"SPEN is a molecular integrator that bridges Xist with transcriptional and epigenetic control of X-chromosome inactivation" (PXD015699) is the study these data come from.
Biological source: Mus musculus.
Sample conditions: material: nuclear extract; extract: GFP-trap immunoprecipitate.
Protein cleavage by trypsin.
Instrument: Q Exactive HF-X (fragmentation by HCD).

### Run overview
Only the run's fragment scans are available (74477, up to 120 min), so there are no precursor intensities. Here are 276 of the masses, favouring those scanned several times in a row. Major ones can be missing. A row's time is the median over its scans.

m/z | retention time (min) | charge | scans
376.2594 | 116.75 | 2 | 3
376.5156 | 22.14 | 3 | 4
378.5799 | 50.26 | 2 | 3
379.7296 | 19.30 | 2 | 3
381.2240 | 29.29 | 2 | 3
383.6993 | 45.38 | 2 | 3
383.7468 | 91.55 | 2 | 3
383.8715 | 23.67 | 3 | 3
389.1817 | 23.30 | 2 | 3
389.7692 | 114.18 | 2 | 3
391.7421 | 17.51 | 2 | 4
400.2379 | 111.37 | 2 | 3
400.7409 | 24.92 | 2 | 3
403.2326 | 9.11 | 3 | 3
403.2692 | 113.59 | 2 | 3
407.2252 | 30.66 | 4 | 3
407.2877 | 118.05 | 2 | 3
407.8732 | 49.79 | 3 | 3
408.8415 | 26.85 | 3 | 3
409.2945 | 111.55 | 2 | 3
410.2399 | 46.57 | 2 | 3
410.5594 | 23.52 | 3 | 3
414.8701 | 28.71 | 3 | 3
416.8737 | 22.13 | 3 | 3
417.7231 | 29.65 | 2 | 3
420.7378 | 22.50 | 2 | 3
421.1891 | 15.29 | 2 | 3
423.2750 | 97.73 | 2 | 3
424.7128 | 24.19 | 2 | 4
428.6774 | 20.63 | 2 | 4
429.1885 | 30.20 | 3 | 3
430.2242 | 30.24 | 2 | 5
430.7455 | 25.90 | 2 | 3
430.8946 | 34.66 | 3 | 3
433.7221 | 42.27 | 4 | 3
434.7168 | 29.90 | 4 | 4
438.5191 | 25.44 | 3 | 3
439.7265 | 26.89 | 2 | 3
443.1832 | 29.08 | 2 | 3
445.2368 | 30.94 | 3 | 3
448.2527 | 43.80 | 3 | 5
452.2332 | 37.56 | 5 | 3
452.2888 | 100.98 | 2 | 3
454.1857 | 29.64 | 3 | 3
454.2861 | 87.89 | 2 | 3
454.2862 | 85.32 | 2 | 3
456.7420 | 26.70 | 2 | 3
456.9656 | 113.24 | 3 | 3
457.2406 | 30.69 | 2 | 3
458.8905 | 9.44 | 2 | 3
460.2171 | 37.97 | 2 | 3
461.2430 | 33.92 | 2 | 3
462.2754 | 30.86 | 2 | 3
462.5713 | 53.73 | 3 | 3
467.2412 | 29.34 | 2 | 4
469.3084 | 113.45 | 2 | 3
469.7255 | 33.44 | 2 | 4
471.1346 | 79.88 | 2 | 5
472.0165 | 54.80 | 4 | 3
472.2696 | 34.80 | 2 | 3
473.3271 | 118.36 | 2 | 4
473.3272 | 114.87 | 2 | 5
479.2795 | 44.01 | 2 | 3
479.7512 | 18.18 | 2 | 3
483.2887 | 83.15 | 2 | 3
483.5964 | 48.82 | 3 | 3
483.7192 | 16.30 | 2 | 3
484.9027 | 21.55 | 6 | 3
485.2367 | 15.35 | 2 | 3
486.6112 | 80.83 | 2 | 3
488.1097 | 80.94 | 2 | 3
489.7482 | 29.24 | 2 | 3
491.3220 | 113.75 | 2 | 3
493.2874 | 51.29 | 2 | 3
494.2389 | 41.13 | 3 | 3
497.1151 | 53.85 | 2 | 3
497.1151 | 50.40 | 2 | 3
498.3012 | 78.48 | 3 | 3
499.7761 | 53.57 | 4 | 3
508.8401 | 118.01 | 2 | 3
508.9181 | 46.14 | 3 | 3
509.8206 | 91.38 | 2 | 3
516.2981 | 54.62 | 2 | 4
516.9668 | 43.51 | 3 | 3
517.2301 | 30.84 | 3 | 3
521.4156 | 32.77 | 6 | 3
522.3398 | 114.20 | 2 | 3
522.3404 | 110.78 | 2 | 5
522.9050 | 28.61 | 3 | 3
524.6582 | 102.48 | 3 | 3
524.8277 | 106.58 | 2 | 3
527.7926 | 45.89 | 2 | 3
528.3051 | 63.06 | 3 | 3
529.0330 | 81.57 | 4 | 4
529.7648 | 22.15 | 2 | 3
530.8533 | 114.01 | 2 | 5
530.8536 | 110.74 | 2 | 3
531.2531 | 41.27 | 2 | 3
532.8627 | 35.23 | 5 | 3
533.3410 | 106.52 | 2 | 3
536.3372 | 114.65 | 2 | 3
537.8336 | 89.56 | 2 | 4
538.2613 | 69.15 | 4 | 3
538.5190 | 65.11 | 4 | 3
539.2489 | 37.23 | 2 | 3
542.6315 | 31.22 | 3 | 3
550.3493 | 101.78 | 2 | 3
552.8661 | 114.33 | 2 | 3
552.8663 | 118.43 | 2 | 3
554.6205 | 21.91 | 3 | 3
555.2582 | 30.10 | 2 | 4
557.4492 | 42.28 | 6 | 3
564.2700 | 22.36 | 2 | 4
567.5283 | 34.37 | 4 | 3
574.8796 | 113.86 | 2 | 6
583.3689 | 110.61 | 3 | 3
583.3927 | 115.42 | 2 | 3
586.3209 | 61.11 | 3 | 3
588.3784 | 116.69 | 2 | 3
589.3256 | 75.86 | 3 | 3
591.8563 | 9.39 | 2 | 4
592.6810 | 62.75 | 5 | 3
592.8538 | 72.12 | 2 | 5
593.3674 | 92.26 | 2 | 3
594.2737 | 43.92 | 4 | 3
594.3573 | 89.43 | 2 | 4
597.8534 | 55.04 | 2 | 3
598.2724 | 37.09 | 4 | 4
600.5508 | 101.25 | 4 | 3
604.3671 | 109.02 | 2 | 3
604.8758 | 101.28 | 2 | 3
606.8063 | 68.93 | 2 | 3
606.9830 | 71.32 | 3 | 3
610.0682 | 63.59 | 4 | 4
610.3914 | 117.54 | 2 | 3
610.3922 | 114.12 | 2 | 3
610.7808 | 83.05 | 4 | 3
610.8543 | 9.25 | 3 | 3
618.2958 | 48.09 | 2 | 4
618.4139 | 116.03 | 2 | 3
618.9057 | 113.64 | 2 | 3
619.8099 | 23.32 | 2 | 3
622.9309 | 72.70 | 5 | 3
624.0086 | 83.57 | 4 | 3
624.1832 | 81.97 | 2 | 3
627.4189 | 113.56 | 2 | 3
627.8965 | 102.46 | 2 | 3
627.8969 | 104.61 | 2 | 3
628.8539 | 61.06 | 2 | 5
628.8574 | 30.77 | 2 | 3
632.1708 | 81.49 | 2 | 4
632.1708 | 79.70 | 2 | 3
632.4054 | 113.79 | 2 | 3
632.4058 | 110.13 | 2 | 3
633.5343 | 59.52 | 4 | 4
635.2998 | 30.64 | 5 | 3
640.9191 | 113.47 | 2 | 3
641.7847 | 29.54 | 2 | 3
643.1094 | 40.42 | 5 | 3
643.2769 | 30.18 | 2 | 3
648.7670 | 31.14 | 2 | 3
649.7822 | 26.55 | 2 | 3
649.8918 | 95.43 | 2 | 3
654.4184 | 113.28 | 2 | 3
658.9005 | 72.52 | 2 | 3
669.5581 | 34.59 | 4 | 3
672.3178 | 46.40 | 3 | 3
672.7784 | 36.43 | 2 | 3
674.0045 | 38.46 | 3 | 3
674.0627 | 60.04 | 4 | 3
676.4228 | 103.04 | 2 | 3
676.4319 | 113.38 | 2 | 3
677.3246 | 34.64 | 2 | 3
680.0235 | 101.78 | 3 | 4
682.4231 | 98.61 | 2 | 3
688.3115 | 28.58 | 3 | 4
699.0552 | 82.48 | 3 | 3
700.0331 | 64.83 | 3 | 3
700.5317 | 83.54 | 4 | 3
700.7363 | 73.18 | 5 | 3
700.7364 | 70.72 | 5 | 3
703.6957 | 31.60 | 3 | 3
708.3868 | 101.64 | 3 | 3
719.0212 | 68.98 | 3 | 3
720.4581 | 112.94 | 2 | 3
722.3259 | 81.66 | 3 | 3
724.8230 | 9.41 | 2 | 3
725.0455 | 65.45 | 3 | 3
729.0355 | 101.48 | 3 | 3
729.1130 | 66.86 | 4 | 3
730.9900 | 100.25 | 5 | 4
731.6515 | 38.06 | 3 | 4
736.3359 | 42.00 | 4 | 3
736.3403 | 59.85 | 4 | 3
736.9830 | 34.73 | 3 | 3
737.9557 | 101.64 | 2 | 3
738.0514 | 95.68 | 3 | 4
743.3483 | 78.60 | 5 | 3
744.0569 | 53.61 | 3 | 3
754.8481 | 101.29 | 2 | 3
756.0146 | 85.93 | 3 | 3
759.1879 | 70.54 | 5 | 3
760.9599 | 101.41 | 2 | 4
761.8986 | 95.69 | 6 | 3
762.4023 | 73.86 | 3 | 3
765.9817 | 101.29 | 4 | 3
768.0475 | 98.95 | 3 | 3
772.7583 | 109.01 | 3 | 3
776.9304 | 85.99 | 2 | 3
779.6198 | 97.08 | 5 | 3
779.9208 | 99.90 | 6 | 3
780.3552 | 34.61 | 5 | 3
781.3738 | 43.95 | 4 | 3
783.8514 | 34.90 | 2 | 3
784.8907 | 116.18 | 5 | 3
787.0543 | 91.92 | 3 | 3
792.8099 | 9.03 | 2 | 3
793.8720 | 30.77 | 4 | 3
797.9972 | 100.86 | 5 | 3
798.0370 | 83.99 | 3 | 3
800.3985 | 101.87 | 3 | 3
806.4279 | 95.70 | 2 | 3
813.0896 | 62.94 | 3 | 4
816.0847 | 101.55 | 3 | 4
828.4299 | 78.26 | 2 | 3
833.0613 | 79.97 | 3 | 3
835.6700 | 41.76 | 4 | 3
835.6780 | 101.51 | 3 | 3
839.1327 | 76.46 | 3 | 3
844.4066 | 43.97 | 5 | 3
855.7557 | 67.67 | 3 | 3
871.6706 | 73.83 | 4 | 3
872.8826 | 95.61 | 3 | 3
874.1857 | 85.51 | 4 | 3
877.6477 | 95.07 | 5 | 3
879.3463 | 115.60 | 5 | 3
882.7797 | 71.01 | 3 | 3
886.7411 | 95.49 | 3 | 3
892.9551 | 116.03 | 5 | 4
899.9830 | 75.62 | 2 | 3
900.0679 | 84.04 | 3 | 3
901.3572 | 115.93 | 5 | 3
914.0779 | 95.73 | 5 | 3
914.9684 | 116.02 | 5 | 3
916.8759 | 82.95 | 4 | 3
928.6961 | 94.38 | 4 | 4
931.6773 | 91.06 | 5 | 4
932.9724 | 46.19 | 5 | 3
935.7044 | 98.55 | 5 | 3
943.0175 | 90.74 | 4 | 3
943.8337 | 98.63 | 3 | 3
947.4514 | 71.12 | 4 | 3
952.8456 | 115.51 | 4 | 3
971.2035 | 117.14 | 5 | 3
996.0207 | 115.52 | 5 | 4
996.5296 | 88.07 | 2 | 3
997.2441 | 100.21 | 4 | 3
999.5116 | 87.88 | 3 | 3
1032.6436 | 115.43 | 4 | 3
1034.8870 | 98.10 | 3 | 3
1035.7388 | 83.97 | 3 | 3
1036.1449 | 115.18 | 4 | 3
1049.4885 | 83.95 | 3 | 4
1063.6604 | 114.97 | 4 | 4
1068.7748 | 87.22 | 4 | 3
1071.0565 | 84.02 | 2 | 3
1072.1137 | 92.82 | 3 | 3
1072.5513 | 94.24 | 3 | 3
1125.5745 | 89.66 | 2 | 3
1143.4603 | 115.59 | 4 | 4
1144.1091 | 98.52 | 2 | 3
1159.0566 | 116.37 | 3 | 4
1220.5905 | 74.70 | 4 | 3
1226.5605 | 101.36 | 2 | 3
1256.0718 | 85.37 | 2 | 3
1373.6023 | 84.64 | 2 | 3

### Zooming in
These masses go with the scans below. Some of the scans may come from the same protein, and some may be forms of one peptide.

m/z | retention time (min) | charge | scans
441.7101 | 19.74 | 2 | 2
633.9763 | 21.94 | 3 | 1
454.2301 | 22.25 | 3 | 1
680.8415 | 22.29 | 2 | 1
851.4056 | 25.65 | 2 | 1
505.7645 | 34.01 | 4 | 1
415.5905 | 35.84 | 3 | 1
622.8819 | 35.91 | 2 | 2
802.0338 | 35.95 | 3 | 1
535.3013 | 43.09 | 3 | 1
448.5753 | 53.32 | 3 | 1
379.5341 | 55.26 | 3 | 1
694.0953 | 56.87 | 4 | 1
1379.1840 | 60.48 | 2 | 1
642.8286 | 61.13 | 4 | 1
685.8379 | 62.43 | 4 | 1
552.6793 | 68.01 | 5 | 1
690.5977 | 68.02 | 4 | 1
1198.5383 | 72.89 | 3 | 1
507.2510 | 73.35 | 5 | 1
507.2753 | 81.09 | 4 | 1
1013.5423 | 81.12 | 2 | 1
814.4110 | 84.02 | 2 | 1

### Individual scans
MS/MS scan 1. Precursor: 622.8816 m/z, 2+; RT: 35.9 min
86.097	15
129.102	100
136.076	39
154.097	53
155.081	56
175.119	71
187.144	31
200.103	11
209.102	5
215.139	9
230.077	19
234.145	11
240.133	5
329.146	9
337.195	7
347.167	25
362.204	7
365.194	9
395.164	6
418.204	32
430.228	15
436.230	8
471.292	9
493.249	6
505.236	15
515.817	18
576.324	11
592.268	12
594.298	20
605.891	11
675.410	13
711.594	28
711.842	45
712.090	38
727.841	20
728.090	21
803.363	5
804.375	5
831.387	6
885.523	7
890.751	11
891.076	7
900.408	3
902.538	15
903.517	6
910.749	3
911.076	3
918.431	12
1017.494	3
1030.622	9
Proposed sequence: TLKQVVTLQSK (0.99)
From: DNA mismatch repair protein Msh6 (Msh6, P54276)
Peaks accounted for: y1-H2O 129.102 | a2 187.144 | y9^2 515.817 | y8 902.538 | imm. L/I 86.097 | y6 675.410 | y2 234.145 | y9 1030.622 | b4 471.292 | b2 215.139 | y3 362.204

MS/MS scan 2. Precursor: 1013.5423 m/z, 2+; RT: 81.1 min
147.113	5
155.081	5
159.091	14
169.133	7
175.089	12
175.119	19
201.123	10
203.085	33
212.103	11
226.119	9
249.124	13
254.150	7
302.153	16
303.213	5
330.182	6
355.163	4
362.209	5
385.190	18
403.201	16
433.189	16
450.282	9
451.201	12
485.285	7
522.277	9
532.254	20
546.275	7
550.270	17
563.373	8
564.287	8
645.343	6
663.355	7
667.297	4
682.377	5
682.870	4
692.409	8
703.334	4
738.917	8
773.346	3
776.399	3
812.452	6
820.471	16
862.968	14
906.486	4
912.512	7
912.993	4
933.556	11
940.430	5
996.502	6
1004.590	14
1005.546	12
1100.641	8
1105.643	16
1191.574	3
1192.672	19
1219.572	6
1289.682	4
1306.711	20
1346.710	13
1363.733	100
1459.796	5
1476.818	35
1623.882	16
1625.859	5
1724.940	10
Proposed sequence: MAVTFIGNSTAIQELFKR (0.99)
From: Tubulin beta-5 chain (Tubb5, P99024)
Peaks accounted for: y12 1363.733 | y13 1476.818 | b2 203.085 | b5-H2O 532.254 | y11 1306.711 | y10 1192.672 | y1 175.119 | b4-H2O 385.190 | b5 550.270 | y6 820.471 | b3 302.153 | b4 403.201 | y9 1105.643 | y14 1623.882 | y15^2 862.968 | y8 1004.590 | y12-NH3 1346.710 | internal-TF 249.124 | a2 175.089 | y7 933.556 | y15 1724.940 | internal-VT 201.123 | y3 450.282 | a5 522.277 | y13^2 738.917 | y4 563.373 | y5 692.409 | b6 663.355 | y16^2 912.512 | y14^2 812.452 | b6-H2O 645.343 | y13-NH3 1459.796 | y2 303.213 | internal-TFI 362.209 | y12^2 682.377 | y11-NH3 1289.682

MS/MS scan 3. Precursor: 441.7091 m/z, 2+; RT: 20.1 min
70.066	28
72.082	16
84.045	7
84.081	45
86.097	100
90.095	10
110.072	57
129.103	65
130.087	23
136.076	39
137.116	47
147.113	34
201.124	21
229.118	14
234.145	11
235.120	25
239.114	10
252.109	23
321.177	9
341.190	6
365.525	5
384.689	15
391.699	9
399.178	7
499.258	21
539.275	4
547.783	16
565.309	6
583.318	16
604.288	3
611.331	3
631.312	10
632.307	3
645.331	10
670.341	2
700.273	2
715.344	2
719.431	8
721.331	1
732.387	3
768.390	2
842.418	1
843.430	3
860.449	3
Proposed sequence: GGHFYSSK (0.99)
From: DNA mismatch repair protein Msh6 (Msh6, P54276)
Peaks accounted for: y1-H2O 129.103 | imm. H 110.072 | imm. K-NH3 84.081 | imm. Y 136.076 | y1 147.113 | b3 252.109 | y1-NH3 130.087 | y6^2 384.689 | y2 234.145 | y5 631.312 | y3 321.177 | b4 399.178

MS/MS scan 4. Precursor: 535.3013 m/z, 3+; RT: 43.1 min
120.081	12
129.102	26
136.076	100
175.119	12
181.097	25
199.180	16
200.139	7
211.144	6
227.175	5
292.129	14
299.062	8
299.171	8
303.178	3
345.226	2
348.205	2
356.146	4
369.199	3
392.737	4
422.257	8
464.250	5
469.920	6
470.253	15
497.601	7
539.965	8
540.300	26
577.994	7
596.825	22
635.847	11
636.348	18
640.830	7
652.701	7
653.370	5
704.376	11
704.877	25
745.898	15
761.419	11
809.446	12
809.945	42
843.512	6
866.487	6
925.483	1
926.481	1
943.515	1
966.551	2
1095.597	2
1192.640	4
Proposed sequence: LANLPEEVIQKGHR (0.90)
From: DNA mismatch repair protein Msh6 (Msh6, P54276)
Peaks accounted for: y10^2 596.825 | y13^2 745.898 | y1 175.119 | b3 299.171 | y11^2 653.370 | y10 1192.640 | y3 369.199 | y8 966.551 | y9 1095.597

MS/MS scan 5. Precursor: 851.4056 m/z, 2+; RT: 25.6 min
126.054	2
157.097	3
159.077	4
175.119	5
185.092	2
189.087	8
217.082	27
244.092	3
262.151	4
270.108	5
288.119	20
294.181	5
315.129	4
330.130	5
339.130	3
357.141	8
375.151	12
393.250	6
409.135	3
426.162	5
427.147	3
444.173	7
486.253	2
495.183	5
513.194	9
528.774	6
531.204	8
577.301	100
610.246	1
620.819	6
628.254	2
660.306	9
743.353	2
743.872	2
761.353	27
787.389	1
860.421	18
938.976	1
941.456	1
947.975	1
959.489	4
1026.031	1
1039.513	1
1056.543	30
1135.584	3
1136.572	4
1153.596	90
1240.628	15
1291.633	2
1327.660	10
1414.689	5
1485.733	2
Proposed sequence: SEASSSPPVVTSSSHSR (0.99)
From: Transcription factor SOX-2 (Sox2, P48432)
Peaks accounted for: y11^2 577.301 | y11 1153.596 | y10 1056.543 | b2 217.082 | y7 761.353 | b3 288.119 | y8 860.421 | y12 1240.628 | b4 375.151 | y13 1327.660 | y6 660.306 | b6-H2O 531.204 | b4-H2O 357.141 | a2 189.087 | b5-H2O 444.173 | y10^2 528.774 | internal-PPVV 393.250 | y12^2 620.819 | y1 175.119 | internal-PPV 294.181 | y14 1414.689 | b3-H2O 270.108 | y9 959.489 | internal-AS 159.077 | y2 262.151 | y11-NH3 1136.572 | y11-H2O 1135.584 | internal-SP-CO 157.097 | y15 1485.733 | internal-SP 185.092 | b7-H2O 628.254 | b10 941.456 | y10-NH3 1039.513

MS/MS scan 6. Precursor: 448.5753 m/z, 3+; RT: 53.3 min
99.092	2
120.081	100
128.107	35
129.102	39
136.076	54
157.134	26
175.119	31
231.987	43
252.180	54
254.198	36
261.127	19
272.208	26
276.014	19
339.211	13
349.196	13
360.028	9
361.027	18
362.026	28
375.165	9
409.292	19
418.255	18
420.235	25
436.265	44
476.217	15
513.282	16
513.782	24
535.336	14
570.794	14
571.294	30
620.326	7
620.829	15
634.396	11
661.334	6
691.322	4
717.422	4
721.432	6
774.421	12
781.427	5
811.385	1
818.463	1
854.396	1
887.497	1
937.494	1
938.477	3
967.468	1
Proposed sequence: IM(+15.99)NTFSVVPSPK(+8.01) (0.99)
From: Tubulin beta-5 chain (Tubb5, P99024) (or a close relative)
Peaks accounted for: imm. F 120.081 | y2 252.180 | y4 436.265 | b2 261.127 | y4-H2O 418.255 | b4 476.217 | y5 535.336 | y3 339.211 | y6 634.396 | b3 375.165 | y7 721.432

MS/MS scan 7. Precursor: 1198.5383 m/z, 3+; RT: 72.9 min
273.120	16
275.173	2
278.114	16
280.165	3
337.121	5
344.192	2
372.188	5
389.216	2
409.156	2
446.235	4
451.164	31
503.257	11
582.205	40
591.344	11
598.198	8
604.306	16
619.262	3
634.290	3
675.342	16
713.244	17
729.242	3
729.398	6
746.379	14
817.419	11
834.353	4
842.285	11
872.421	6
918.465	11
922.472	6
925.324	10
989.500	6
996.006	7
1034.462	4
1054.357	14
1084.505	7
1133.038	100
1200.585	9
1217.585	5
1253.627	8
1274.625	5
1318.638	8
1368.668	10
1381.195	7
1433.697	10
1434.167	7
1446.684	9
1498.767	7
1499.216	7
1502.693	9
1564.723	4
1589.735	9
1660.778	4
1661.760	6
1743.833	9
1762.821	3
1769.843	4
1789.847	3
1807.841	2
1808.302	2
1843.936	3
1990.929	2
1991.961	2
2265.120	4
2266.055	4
Proposed sequence: (+42.01)-MYNMM(+15.99)ETELKPPGPQQASGGGGGGGNATAAATGGNQK (0.65); (+42.01)-MYNM(+15.99)METELKPPGPQQASGGGGGGGNATAAATGGNQK (0.35)
From: Transcription factor SOX-2 (Sox2, P48432)
Peaks accounted for, assuming the first: y27^2 1133.038 | b4 582.205 | b3 451.164 | internal-YN 278.114 | y7 675.342 | y6 604.306 | internal-ASGG 273.120 | y8 746.379 | y5 503.257 | y10 918.465 | y9 817.419 | y31^2 1368.668 | y20 1589.735 | y19 1502.693 | y29^2 1253.627 | y26^2 1084.505 | y11 989.500 | y14 1217.585 | y3-NH3 372.188 | b2 337.121 | y21 1660.778 | y4 446.235 | b5 729.242 | y3 389.216 | internal-YNM 409.156 | y2 275.173

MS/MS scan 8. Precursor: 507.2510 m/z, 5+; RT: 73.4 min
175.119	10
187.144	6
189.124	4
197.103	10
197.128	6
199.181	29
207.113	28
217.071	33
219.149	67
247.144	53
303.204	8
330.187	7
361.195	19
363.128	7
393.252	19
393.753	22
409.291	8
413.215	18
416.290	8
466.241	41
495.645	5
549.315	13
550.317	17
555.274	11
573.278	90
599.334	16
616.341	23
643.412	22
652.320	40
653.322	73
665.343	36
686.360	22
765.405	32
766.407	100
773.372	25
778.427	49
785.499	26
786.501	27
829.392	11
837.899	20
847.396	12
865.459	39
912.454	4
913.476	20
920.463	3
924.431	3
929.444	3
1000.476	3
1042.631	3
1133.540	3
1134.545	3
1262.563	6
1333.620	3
Proposed sequence: GRFPDLTAELQRWDTAFDHEK (0.90)
From: DNA mismatch repair protein Msh6 (Msh6, P54276)
Peaks accounted for: b5 573.278 | y3^2 207.113 | y12^2 773.372 | b6 686.360 | y13^2 837.899 | b3 361.195 | y3 413.215 | y7 847.396 | b5-H2O 555.274 | y7-H2O 829.392 | b2-NH3 197.103 | b16-H2O^2 920.463

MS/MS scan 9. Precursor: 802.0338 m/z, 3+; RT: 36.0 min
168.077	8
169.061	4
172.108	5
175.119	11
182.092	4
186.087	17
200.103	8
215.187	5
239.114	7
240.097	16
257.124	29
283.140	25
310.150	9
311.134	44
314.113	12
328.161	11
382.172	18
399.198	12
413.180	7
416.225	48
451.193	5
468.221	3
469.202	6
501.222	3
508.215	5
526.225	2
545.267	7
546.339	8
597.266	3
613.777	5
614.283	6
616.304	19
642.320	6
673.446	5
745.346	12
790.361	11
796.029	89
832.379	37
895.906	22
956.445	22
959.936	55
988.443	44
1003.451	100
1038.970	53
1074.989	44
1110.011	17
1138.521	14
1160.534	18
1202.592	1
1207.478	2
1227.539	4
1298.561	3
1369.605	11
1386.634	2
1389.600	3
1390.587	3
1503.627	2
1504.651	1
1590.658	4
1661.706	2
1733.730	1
Proposed sequence: QGAAASGASASRGGDAAWSEAEPGSR (0.99)
From: DNA mismatch repair protein Msh6 (Msh6, P54276)
Peaks accounted for: y21^2 1003.451 | parent-H2O^3 796.029 | y20^2 959.936 | y22^2 1038.970 | y4 416.225 | b4-NH3 311.134 | y8 832.379 | b3 257.124 | y18^2 895.906 | y6 616.304 | b5-NH3 382.172 | y11 1160.534 | y24^2 1110.011 | b2 186.087 | b3-NH3 240.097 | y25^2 1138.521 | y7 745.346 | b5 399.198 | b17-NH3 1369.605 | y1 175.119 | b4 328.161 | b4-H2O 310.150 | b2-H2O 168.077 | y4-NH3^2 200.103 | y5 545.267 | b3-H2O 239.114 | b6-NH3 469.202 | b8 614.283 | b15-H2O^2 613.777 | b2-NH3 169.061 | b15-NH3 1227.539 | b6-H2O 468.221 | b8-NH3 597.266 | b16-NH3 1298.561 | y14 1389.600 | y9-NH3^2 501.222 | b7-NH3 526.225 | b17 1386.634

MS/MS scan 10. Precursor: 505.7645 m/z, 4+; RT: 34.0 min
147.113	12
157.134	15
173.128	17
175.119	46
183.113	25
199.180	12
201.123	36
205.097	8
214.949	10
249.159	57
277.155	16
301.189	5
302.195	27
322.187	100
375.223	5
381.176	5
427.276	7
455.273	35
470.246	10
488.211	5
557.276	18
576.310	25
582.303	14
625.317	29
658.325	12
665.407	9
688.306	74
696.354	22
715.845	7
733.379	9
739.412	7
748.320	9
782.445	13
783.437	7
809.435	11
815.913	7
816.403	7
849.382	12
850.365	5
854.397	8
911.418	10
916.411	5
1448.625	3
Proposed sequence: YLLSLKEKEEETSGHTR (0.99)
From: DNA mismatch repair protein Msh6 (Msh6, P54276)
Peaks accounted for: a2 249.159 | y1 175.119 | y5 557.276 | b2 277.155 | b15^3 582.303 | y6 658.325 | y4 470.246 | y12^2 715.845 | y14^2 815.913 | y8 916.411

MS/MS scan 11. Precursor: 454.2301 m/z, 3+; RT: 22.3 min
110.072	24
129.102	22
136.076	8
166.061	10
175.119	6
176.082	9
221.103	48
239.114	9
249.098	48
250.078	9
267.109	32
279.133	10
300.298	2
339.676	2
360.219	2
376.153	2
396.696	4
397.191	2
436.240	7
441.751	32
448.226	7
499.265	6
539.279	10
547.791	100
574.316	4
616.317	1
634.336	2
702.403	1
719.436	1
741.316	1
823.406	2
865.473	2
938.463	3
Proposed sequence: EHPDYKYRPR (0.99)
From: Transcription factor SOX-2 (Sox2, P48432) (or a close relative)
Peaks accounted for: y8^2 547.791 | b2-H2O 249.098 | b2 267.109 | y6^2 441.751 | imm. H 110.072 | y8-NH3^2 539.279 | a2 239.114 | imm. Y 136.076 | parent-H2O^3 448.226 | y1 175.119 | y7^2 499.265 | y4-NH3 574.316 | internal-PDY 376.153 | y5^2 360.219 | internal-PDYKYR 823.406 | y6-NH3 865.473 | y5 719.436 | y5-NH3 702.403 | y9^2 616.317

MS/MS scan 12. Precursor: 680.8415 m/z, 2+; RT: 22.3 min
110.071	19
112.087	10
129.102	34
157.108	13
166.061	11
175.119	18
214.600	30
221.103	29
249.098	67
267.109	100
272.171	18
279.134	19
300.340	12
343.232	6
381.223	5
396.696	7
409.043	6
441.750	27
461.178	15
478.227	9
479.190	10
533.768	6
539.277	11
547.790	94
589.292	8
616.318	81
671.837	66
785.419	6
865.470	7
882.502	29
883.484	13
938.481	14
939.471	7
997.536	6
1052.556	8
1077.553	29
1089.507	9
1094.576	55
The same neutral mass as scan 11, at another charge and at about the same time. Recurring here: scan 11's b2, y1, y6^2, y8^2 and y9^2.
Proposed sequence: EHPDYKYRPR (0.99)
From: Transcription factor SOX-2 (Sox2, P48432) (or a close relative)
Peaks accounted for: b2 267.109 | y8^2 547.790 | y9^2 616.318 | b2-H2O 249.098 | parent-H2O^2 671.837 | y8 1094.576 | y6 882.502 | y8-NH3 1077.553 | y6^2 441.750 | imm. H 110.071 | y1 175.119 | y2 272.171 | b4-H2O 461.178 | y1-H2O 157.108 | y8-NH3^2 539.277 | b4 479.190 | imm. R-NH3 112.087 | b8 1089.507 | y6-NH3 865.470 | y7 997.536

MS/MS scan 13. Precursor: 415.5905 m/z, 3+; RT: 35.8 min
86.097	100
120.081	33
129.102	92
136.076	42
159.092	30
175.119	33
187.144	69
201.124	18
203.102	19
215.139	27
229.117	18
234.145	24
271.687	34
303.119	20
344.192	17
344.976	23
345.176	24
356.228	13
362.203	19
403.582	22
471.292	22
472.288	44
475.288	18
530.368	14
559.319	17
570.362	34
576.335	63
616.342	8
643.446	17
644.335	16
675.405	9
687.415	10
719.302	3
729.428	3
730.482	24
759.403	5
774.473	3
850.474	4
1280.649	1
Same neutral mass as scan 1, at another charge and at about the same time. Recurring here: scan 1's b2, b4, y2, y3 and y6.
Proposed sequence: TLKQVVTLQSK (0.99)
From: DNA mismatch repair protein Msh6 (Msh6, P54276)
Peaks accounted for: imm. L/I 86.097 | y1-H2O 129.102 | a2 187.144 | y5 576.335 | b5 570.362 | b2 215.139 | y2 234.145 | y3-NH3 345.176 | b4 471.292 | y3 362.203 | internal-VT 201.124 | y4 475.288 | y3-H2O 344.192 | internal-KQV 356.228 | y6 675.405 | y7 774.473

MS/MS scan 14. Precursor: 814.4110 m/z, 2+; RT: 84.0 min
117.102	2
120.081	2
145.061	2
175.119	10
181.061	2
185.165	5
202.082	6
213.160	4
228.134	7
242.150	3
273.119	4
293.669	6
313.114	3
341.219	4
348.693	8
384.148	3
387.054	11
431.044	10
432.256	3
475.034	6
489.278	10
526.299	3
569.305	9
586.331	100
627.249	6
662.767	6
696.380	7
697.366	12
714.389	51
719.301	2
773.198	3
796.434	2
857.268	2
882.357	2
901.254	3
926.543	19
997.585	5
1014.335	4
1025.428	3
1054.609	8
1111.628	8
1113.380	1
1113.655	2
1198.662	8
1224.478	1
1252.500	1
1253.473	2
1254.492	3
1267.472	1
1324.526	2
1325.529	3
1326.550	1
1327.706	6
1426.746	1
Proposed sequence: unassigned

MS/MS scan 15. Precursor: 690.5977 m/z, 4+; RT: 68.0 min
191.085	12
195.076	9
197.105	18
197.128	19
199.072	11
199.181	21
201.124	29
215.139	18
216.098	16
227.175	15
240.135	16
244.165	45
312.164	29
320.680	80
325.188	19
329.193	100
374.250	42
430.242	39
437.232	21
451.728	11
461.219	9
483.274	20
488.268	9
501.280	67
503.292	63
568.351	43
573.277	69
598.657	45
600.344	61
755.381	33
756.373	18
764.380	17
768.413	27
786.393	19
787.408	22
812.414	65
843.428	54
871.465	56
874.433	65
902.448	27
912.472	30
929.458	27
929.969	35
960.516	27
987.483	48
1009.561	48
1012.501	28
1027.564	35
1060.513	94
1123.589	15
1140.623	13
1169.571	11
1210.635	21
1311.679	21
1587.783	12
Proposed sequence: GRFPDLTAELQRWDTAFDHEKAR (0.90)
From: DNA mismatch repair protein Msh6 (Msh6, P54276)
Peaks accounted for: b18^2 1060.513 | y5^2 320.680 | b5 573.277 | y4 503.292 | b14^2 843.428 | b9 987.483 | y3 374.250 | y6 755.381 | y5-NH3^2 312.164 | y7 902.448 | b16^2 929.458 | b7 787.408 | b11-H2O 1210.635 | b2-NH3 197.105 | y7^2 451.728

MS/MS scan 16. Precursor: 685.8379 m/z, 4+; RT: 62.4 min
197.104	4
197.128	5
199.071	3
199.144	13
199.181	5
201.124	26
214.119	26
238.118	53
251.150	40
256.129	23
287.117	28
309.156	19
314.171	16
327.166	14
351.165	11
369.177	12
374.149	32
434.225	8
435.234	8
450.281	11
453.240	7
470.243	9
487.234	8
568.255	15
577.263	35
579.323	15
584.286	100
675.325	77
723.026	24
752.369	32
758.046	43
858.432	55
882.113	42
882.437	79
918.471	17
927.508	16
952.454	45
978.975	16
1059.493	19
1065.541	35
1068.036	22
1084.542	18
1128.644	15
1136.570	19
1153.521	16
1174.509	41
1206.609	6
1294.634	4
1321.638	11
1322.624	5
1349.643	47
Proposed sequence: LHMAQHYQSGPVPGTAIN(-17.03)GTLPLSHM (0.35); something unlisted (0.65)
From: a variant or close relative of Transcription factor SOX-2 (Sox2, P48432), if the peptide is right
Peaks accounted for: y5 584.286 | b12^2 675.325 | internal-PGT-H2O 238.118 | b12 1349.643 | y9 952.454 | b2 251.150 | b10^2 577.263 | y10 1065.541 | b14^2 752.369 | y3 374.149 | y2 287.117 | internal-LS 201.124 | internal-PGT 256.129 | y11 1136.570 | b10 1153.521 | b10-H2O^2 568.255 | internal-PGTA 327.166 | internal-IN(-17.03)GT 369.177 | b6-NH3^2 351.165 | internal-PLSH 435.234 | y4 487.234 | internal-PV 197.128 | y13 1294.634

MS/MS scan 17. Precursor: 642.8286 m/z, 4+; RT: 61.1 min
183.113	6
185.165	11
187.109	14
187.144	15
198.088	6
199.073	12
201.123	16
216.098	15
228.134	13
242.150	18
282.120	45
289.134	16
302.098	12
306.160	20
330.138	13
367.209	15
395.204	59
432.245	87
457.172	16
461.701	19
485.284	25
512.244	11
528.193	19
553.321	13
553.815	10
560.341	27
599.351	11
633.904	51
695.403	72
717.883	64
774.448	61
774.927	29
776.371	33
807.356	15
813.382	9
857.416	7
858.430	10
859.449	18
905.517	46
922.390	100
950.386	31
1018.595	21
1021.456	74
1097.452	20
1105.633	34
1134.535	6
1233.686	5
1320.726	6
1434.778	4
Proposed sequence: GSHLPEADDVINSQSLMTLKPTSK (0.99)
From: Flap endonuclease GEN homolog 1 (Gen1, Q8BMI4)
Peaks accounted for: b9 922.390 | y4 432.245 | b10 1021.456 | y13^2 717.883 | b4 395.204 | y8 905.517 | b3 282.120 | y10 1105.633 | y5 560.341 | y9 1018.595 | b9^2 461.701 | internal-PEADD 528.193 | internal-SL 201.123 | b8 807.356 | internal-SQ 216.098 | a4 367.209 | internal-IN 228.134 | y10^2 553.321 | internal-ADD 302.098 | internal-SL-H2O 183.113 | b11 1134.535 | y12 1320.726 | internal-SQ-H2O 198.088 | y11 1233.686 | y13 1434.778

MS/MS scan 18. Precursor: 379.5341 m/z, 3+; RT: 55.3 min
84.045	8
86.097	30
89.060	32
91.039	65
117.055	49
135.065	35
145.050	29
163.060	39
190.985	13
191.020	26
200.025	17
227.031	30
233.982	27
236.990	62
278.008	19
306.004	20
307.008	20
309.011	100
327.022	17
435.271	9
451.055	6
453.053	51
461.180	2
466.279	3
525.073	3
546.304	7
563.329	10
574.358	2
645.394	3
Proposed sequence: MNQSLQLFR (0.90)
From: DNA mismatch repair protein Msh6 (Msh6, P54276)
Peaks accounted for: imm. L/I 86.097 | y4 563.329 | y3 435.271 | imm. Q-NH3 84.045 | y4-NH3 546.304 | b4 461.180

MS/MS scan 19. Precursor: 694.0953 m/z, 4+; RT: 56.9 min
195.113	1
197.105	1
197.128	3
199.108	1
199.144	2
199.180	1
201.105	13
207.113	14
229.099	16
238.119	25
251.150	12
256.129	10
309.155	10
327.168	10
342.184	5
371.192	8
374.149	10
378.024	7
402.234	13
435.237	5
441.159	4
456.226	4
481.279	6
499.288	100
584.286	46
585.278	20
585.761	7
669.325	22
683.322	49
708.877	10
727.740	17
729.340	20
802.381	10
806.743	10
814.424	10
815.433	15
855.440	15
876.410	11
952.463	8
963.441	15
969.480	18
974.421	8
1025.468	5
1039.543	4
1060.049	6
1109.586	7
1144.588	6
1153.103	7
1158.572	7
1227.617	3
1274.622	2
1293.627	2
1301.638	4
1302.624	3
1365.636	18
Proposed sequence: LHM(+15.99)AQHYQSGPVPGTAINGTLPLSHM (0.90)
From: a variant or close relative of Transcription factor SOX-2 (Sox2, P48432)
Peaks accounted for: b12^2 683.322 | y5 584.286 | internal-PGT-H2O 238.119 | y9 969.480 | b12 1365.636 | y8 855.440 | b2 251.150 | internal-PGT 256.129 | y3 374.149 | internal-PGTA 327.168 | y9-NH3 952.463 | internal-PLSH 435.237 | b8 1025.468 | b12-CH4SO 1301.638
Probable second peptide in the scan: TGQPMINLYTDRETGKLKGEATVSFDDPPSAK/5 at m/z 694.15, with y4 402.234 | y5 499.288 | y7 729.340 | y8 876.410 | y9 963.441

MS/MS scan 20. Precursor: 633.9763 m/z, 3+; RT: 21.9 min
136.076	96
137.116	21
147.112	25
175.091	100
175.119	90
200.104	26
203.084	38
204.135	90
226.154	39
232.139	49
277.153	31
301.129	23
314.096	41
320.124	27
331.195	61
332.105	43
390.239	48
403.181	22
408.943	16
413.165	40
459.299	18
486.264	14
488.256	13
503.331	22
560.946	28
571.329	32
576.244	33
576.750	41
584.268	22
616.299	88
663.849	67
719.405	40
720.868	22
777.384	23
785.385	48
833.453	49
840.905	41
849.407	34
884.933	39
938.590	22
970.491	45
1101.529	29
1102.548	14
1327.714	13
Proposed sequence: MAQENPKMHNSEISKR (0.99)
From: Transcription factor SOX-2 (Sox2, P48432) (or a close relative)
Peaks accounted for: a2 175.091 | y1 175.119 | y11^2 663.849 | y7 833.453 | y3 390.239 | y13^2 785.385 | y8 970.491 | y14-NH3^2 840.905 | y6 719.405 | y15^2 884.933 | internal-PK 226.154 | b2 203.084 | y14^2 849.407 | y9 1101.529 | internal-AQ 200.104 | y4 503.331 | y12^2 720.868

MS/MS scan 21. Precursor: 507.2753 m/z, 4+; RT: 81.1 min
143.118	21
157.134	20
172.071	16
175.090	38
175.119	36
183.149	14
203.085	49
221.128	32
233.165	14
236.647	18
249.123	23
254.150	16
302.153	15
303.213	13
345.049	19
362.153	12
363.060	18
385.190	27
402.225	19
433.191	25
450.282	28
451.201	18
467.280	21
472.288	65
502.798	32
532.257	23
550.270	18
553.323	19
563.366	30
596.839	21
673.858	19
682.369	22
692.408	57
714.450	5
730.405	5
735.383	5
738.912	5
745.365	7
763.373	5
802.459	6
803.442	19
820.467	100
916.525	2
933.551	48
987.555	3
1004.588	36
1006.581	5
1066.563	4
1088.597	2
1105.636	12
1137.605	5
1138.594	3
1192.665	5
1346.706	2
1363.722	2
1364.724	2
The same neutral mass as scan 2, at another charge and at about the same time. Recurring here: scan 2's y6, y7, y8, y9, y10, y12, y12^2 and y13^2.
Proposed sequence: MAVTFIGNSTAIQELFKR (0.99)
From: Tubulin beta-5 chain (Tubb5, P99024)
Peaks accounted for: y6 820.467 | y5 692.408 | b2 203.085 | y7 933.551 | a2 175.090 | y8 1004.588 | y1 175.119 | internal-TF-CO 221.128 | y8^2 502.798 | y4 563.366 | y3 450.282 | b4-H2O 385.190 | internal-TF 249.123 | b5-H2O 532.257 | y12^2 682.369 | y7^2 467.280 | y10^2 596.839 | y12-NH3^2 673.858 | y9^2 553.323 | y6-NH3^2 402.225 | y6-NH3 803.442 | b5 550.270 | internal-GN 172.071 | b3 302.153 | y2 303.213 | y9 1105.636 | y6-H2O 802.459 | y10 1192.665 | y13-NH3^2 730.405 | y13^2 738.912 | y8-NH3 987.555 | y7-NH3 916.525 | y12-NH3 1346.706 | y12 M+1 1364.724 | y12 1363.722

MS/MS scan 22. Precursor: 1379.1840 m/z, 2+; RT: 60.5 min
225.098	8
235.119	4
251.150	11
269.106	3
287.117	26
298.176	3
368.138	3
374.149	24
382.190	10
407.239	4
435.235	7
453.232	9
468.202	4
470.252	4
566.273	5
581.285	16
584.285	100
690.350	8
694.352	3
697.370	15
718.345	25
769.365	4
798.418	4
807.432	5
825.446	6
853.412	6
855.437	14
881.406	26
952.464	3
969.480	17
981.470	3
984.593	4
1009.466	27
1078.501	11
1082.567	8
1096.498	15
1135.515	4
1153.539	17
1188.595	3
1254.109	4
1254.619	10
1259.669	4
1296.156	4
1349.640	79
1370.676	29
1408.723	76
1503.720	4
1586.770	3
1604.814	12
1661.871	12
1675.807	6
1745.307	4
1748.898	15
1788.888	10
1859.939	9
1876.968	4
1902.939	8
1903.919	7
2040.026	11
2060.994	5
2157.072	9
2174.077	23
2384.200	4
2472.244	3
Compared with scan 19, the neutral mass is about 16.00 Da lighter. The peaks in common include scan 19's b2, y3, y5, y8 and y9. Shifted by that mass: that scan's b8 to 1009.466, b12 to 1349.640.
Proposed sequence: LHMAQHYQSGPVPGTAINGTLPLSHM (0.99)
From: a variant or close relative of Transcription factor SOX-2 (Sox2, P48432)
Peaks accounted for: y5 584.285 | b12 1349.640 | y14 1408.723 | parent-NH3^2 1370.676 | b8 1009.466 | y2 287.117 | b7 881.406 | b6 718.345 | y3 374.149 | b21 2174.077 | y9 969.480 | b5 581.285 | b9 1096.498 | y6 697.370 | y18 1748.898 | y8 855.437 | y17 1661.871 | y20 2040.026 | b2 251.150 | b17 1788.888 | y24^2 M+1 1254.619 | b3 382.190 | b4 453.232 | y19-NH3 1859.939 | a6 690.350 | internal-SH 225.098 | y10 1082.567 | b18 1902.939 | internal-PLSH 435.235 | b16 1675.807 | a7 853.412 | b20 2060.994 | y5-H2O 566.273 | b23 2384.200 | y19 1876.968 | y24^2 1254.109 | y7 798.418 | b14 1503.720 | internal-HMAQ 468.202 | b10-H2O 1135.515 | y2-H2O 269.106 | a8 981.470 | y23^2 1188.595 | y9-NH3 952.464 | internal-PLS 298.176

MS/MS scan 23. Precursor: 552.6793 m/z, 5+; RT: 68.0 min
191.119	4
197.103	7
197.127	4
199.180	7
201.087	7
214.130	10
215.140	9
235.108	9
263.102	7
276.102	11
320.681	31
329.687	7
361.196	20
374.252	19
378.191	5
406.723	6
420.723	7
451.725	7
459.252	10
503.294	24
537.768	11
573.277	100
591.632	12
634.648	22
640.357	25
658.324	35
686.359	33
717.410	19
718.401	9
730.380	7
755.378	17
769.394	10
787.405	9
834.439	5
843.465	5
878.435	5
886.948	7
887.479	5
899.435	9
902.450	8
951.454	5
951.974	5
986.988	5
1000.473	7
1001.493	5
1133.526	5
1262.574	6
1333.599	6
Same neutral mass as scan 15, at another charge and at about the same time. Recurring here: that scan's b5, b7, y3, y4, y5^2, y6, y7 and y7^2.
Proposed sequence: GRFPDLTAELQRWDTAFDHEKAR (0.99)
From: DNA mismatch repair protein Msh6 (Msh6, P54276)
Peaks accounted for: b5 573.277 | y16^3 658.324 | b6 686.359 | y5^2 320.681 | y5 640.357 | y4 503.294 | y15^3 634.648 | b3 361.196 | y3 374.252 | y6 755.378 | y14^3 591.632 | y9^2 537.768 | b2 214.130 | b7-H2O 769.394 | b7 787.405 | internal-FD-CO 235.108 | internal-LT 215.140 | y7 902.450 | b2-NH3 197.103 | internal-AE 201.087 | internal-FD 263.102 | y14^2 886.948 | b8-H2O^2 420.723 | y7^2 451.725 | y14-NH3^2 878.435 | y15^2 951.454 | y16^2 986.988 | y6^2 378.191 | internal-LT-H2O 197.127

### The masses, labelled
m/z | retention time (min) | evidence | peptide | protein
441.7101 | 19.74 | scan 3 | GGHFYSSK | Msh6
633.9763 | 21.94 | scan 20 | MAQENPKMHNSEISKR | Sox2 (or a close relative)
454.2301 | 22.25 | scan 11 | EHPDYKYRPR | Sox2 (or a close relative)
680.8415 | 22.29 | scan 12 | EHPDYKYRPR | Sox2 (or a close relative)
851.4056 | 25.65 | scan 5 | SEASSSPPVVTSSSHSR | Sox2
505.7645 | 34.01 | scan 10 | YLLSLKEKEEETSGHTR | Msh6
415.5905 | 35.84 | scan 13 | TLKQVVTLQSK | Msh6
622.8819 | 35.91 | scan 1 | TLKQVVTLQSK | Msh6
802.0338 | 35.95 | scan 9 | QGAAASGASASRGGDAAWSEAEPGSR | Msh6
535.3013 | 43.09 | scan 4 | LANLPEEVIQKGHR | Msh6
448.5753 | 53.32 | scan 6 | IM(+15.99)NTFSVVPSPK(+8.01) | Tubb5 (or a close relative)
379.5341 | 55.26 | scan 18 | MNQSLQLFR | Msh6
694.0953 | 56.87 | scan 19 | LHM(+15.99)AQHYQSGPVPGTAINGTLPLSHM | a variant or close relative of Sox2
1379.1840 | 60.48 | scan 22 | LHMAQHYQSGPVPGTAINGTLPLSHM | a variant or close relative of Sox2
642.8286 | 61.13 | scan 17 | GSHLPEADDVINSQSLMTLKPTSK | Gen1
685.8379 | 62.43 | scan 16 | LHMAQHYQSGPVPGTAIN(-17.03)GTLPLSHM (only a guess) | a variant or close relative of Sox2, if the peptide is right
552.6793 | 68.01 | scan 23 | GRFPDLTAELQRWDTAFDHEKAR | Msh6
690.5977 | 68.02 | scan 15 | GRFPDLTAELQRWDTAFDHEKAR | Msh6
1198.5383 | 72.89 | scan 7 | (+42.01)-MYNMM(+15.99)ETELKPPGPQQASGGGGGGGNATAAATGGNQK (site uncertain) | Sox2
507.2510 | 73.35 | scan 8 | GRFPDLTAELQRWDTAFDHEK | Msh6
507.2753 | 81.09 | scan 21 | MAVTFIGNSTAIQELFKR | Tubb5
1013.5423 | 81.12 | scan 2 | MAVTFIGNSTAIQELFKR | Tubb5
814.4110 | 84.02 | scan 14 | unlabelled | -

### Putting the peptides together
- Scans 1, 3, 4, 8, 9, 10, 13, 15, 18 and 23: 8 peptides of DNA mismatch repair protein Msh6 (Msh6, P54276). These scans cover residues 30-55, 162-169, 537-553, 883-893, 897-919, 1303-1316 and 1324-1332 of its 1358 residues.
- Scans 2, 6 and 21: 2 peptides of Tubulin beta-5 chain (Tubb5, P99024). These scans cover residues 163-174 and 363-380 of its 444 residues. 1 of the peptides could also come from a close relative.
- Scans 5, 7, 11, 12, 19, 20 and 22: 5 peptides of Transcription factor SOX-2 (Sox2, P48432) or of its close relatives. Scan 16 may belong here too.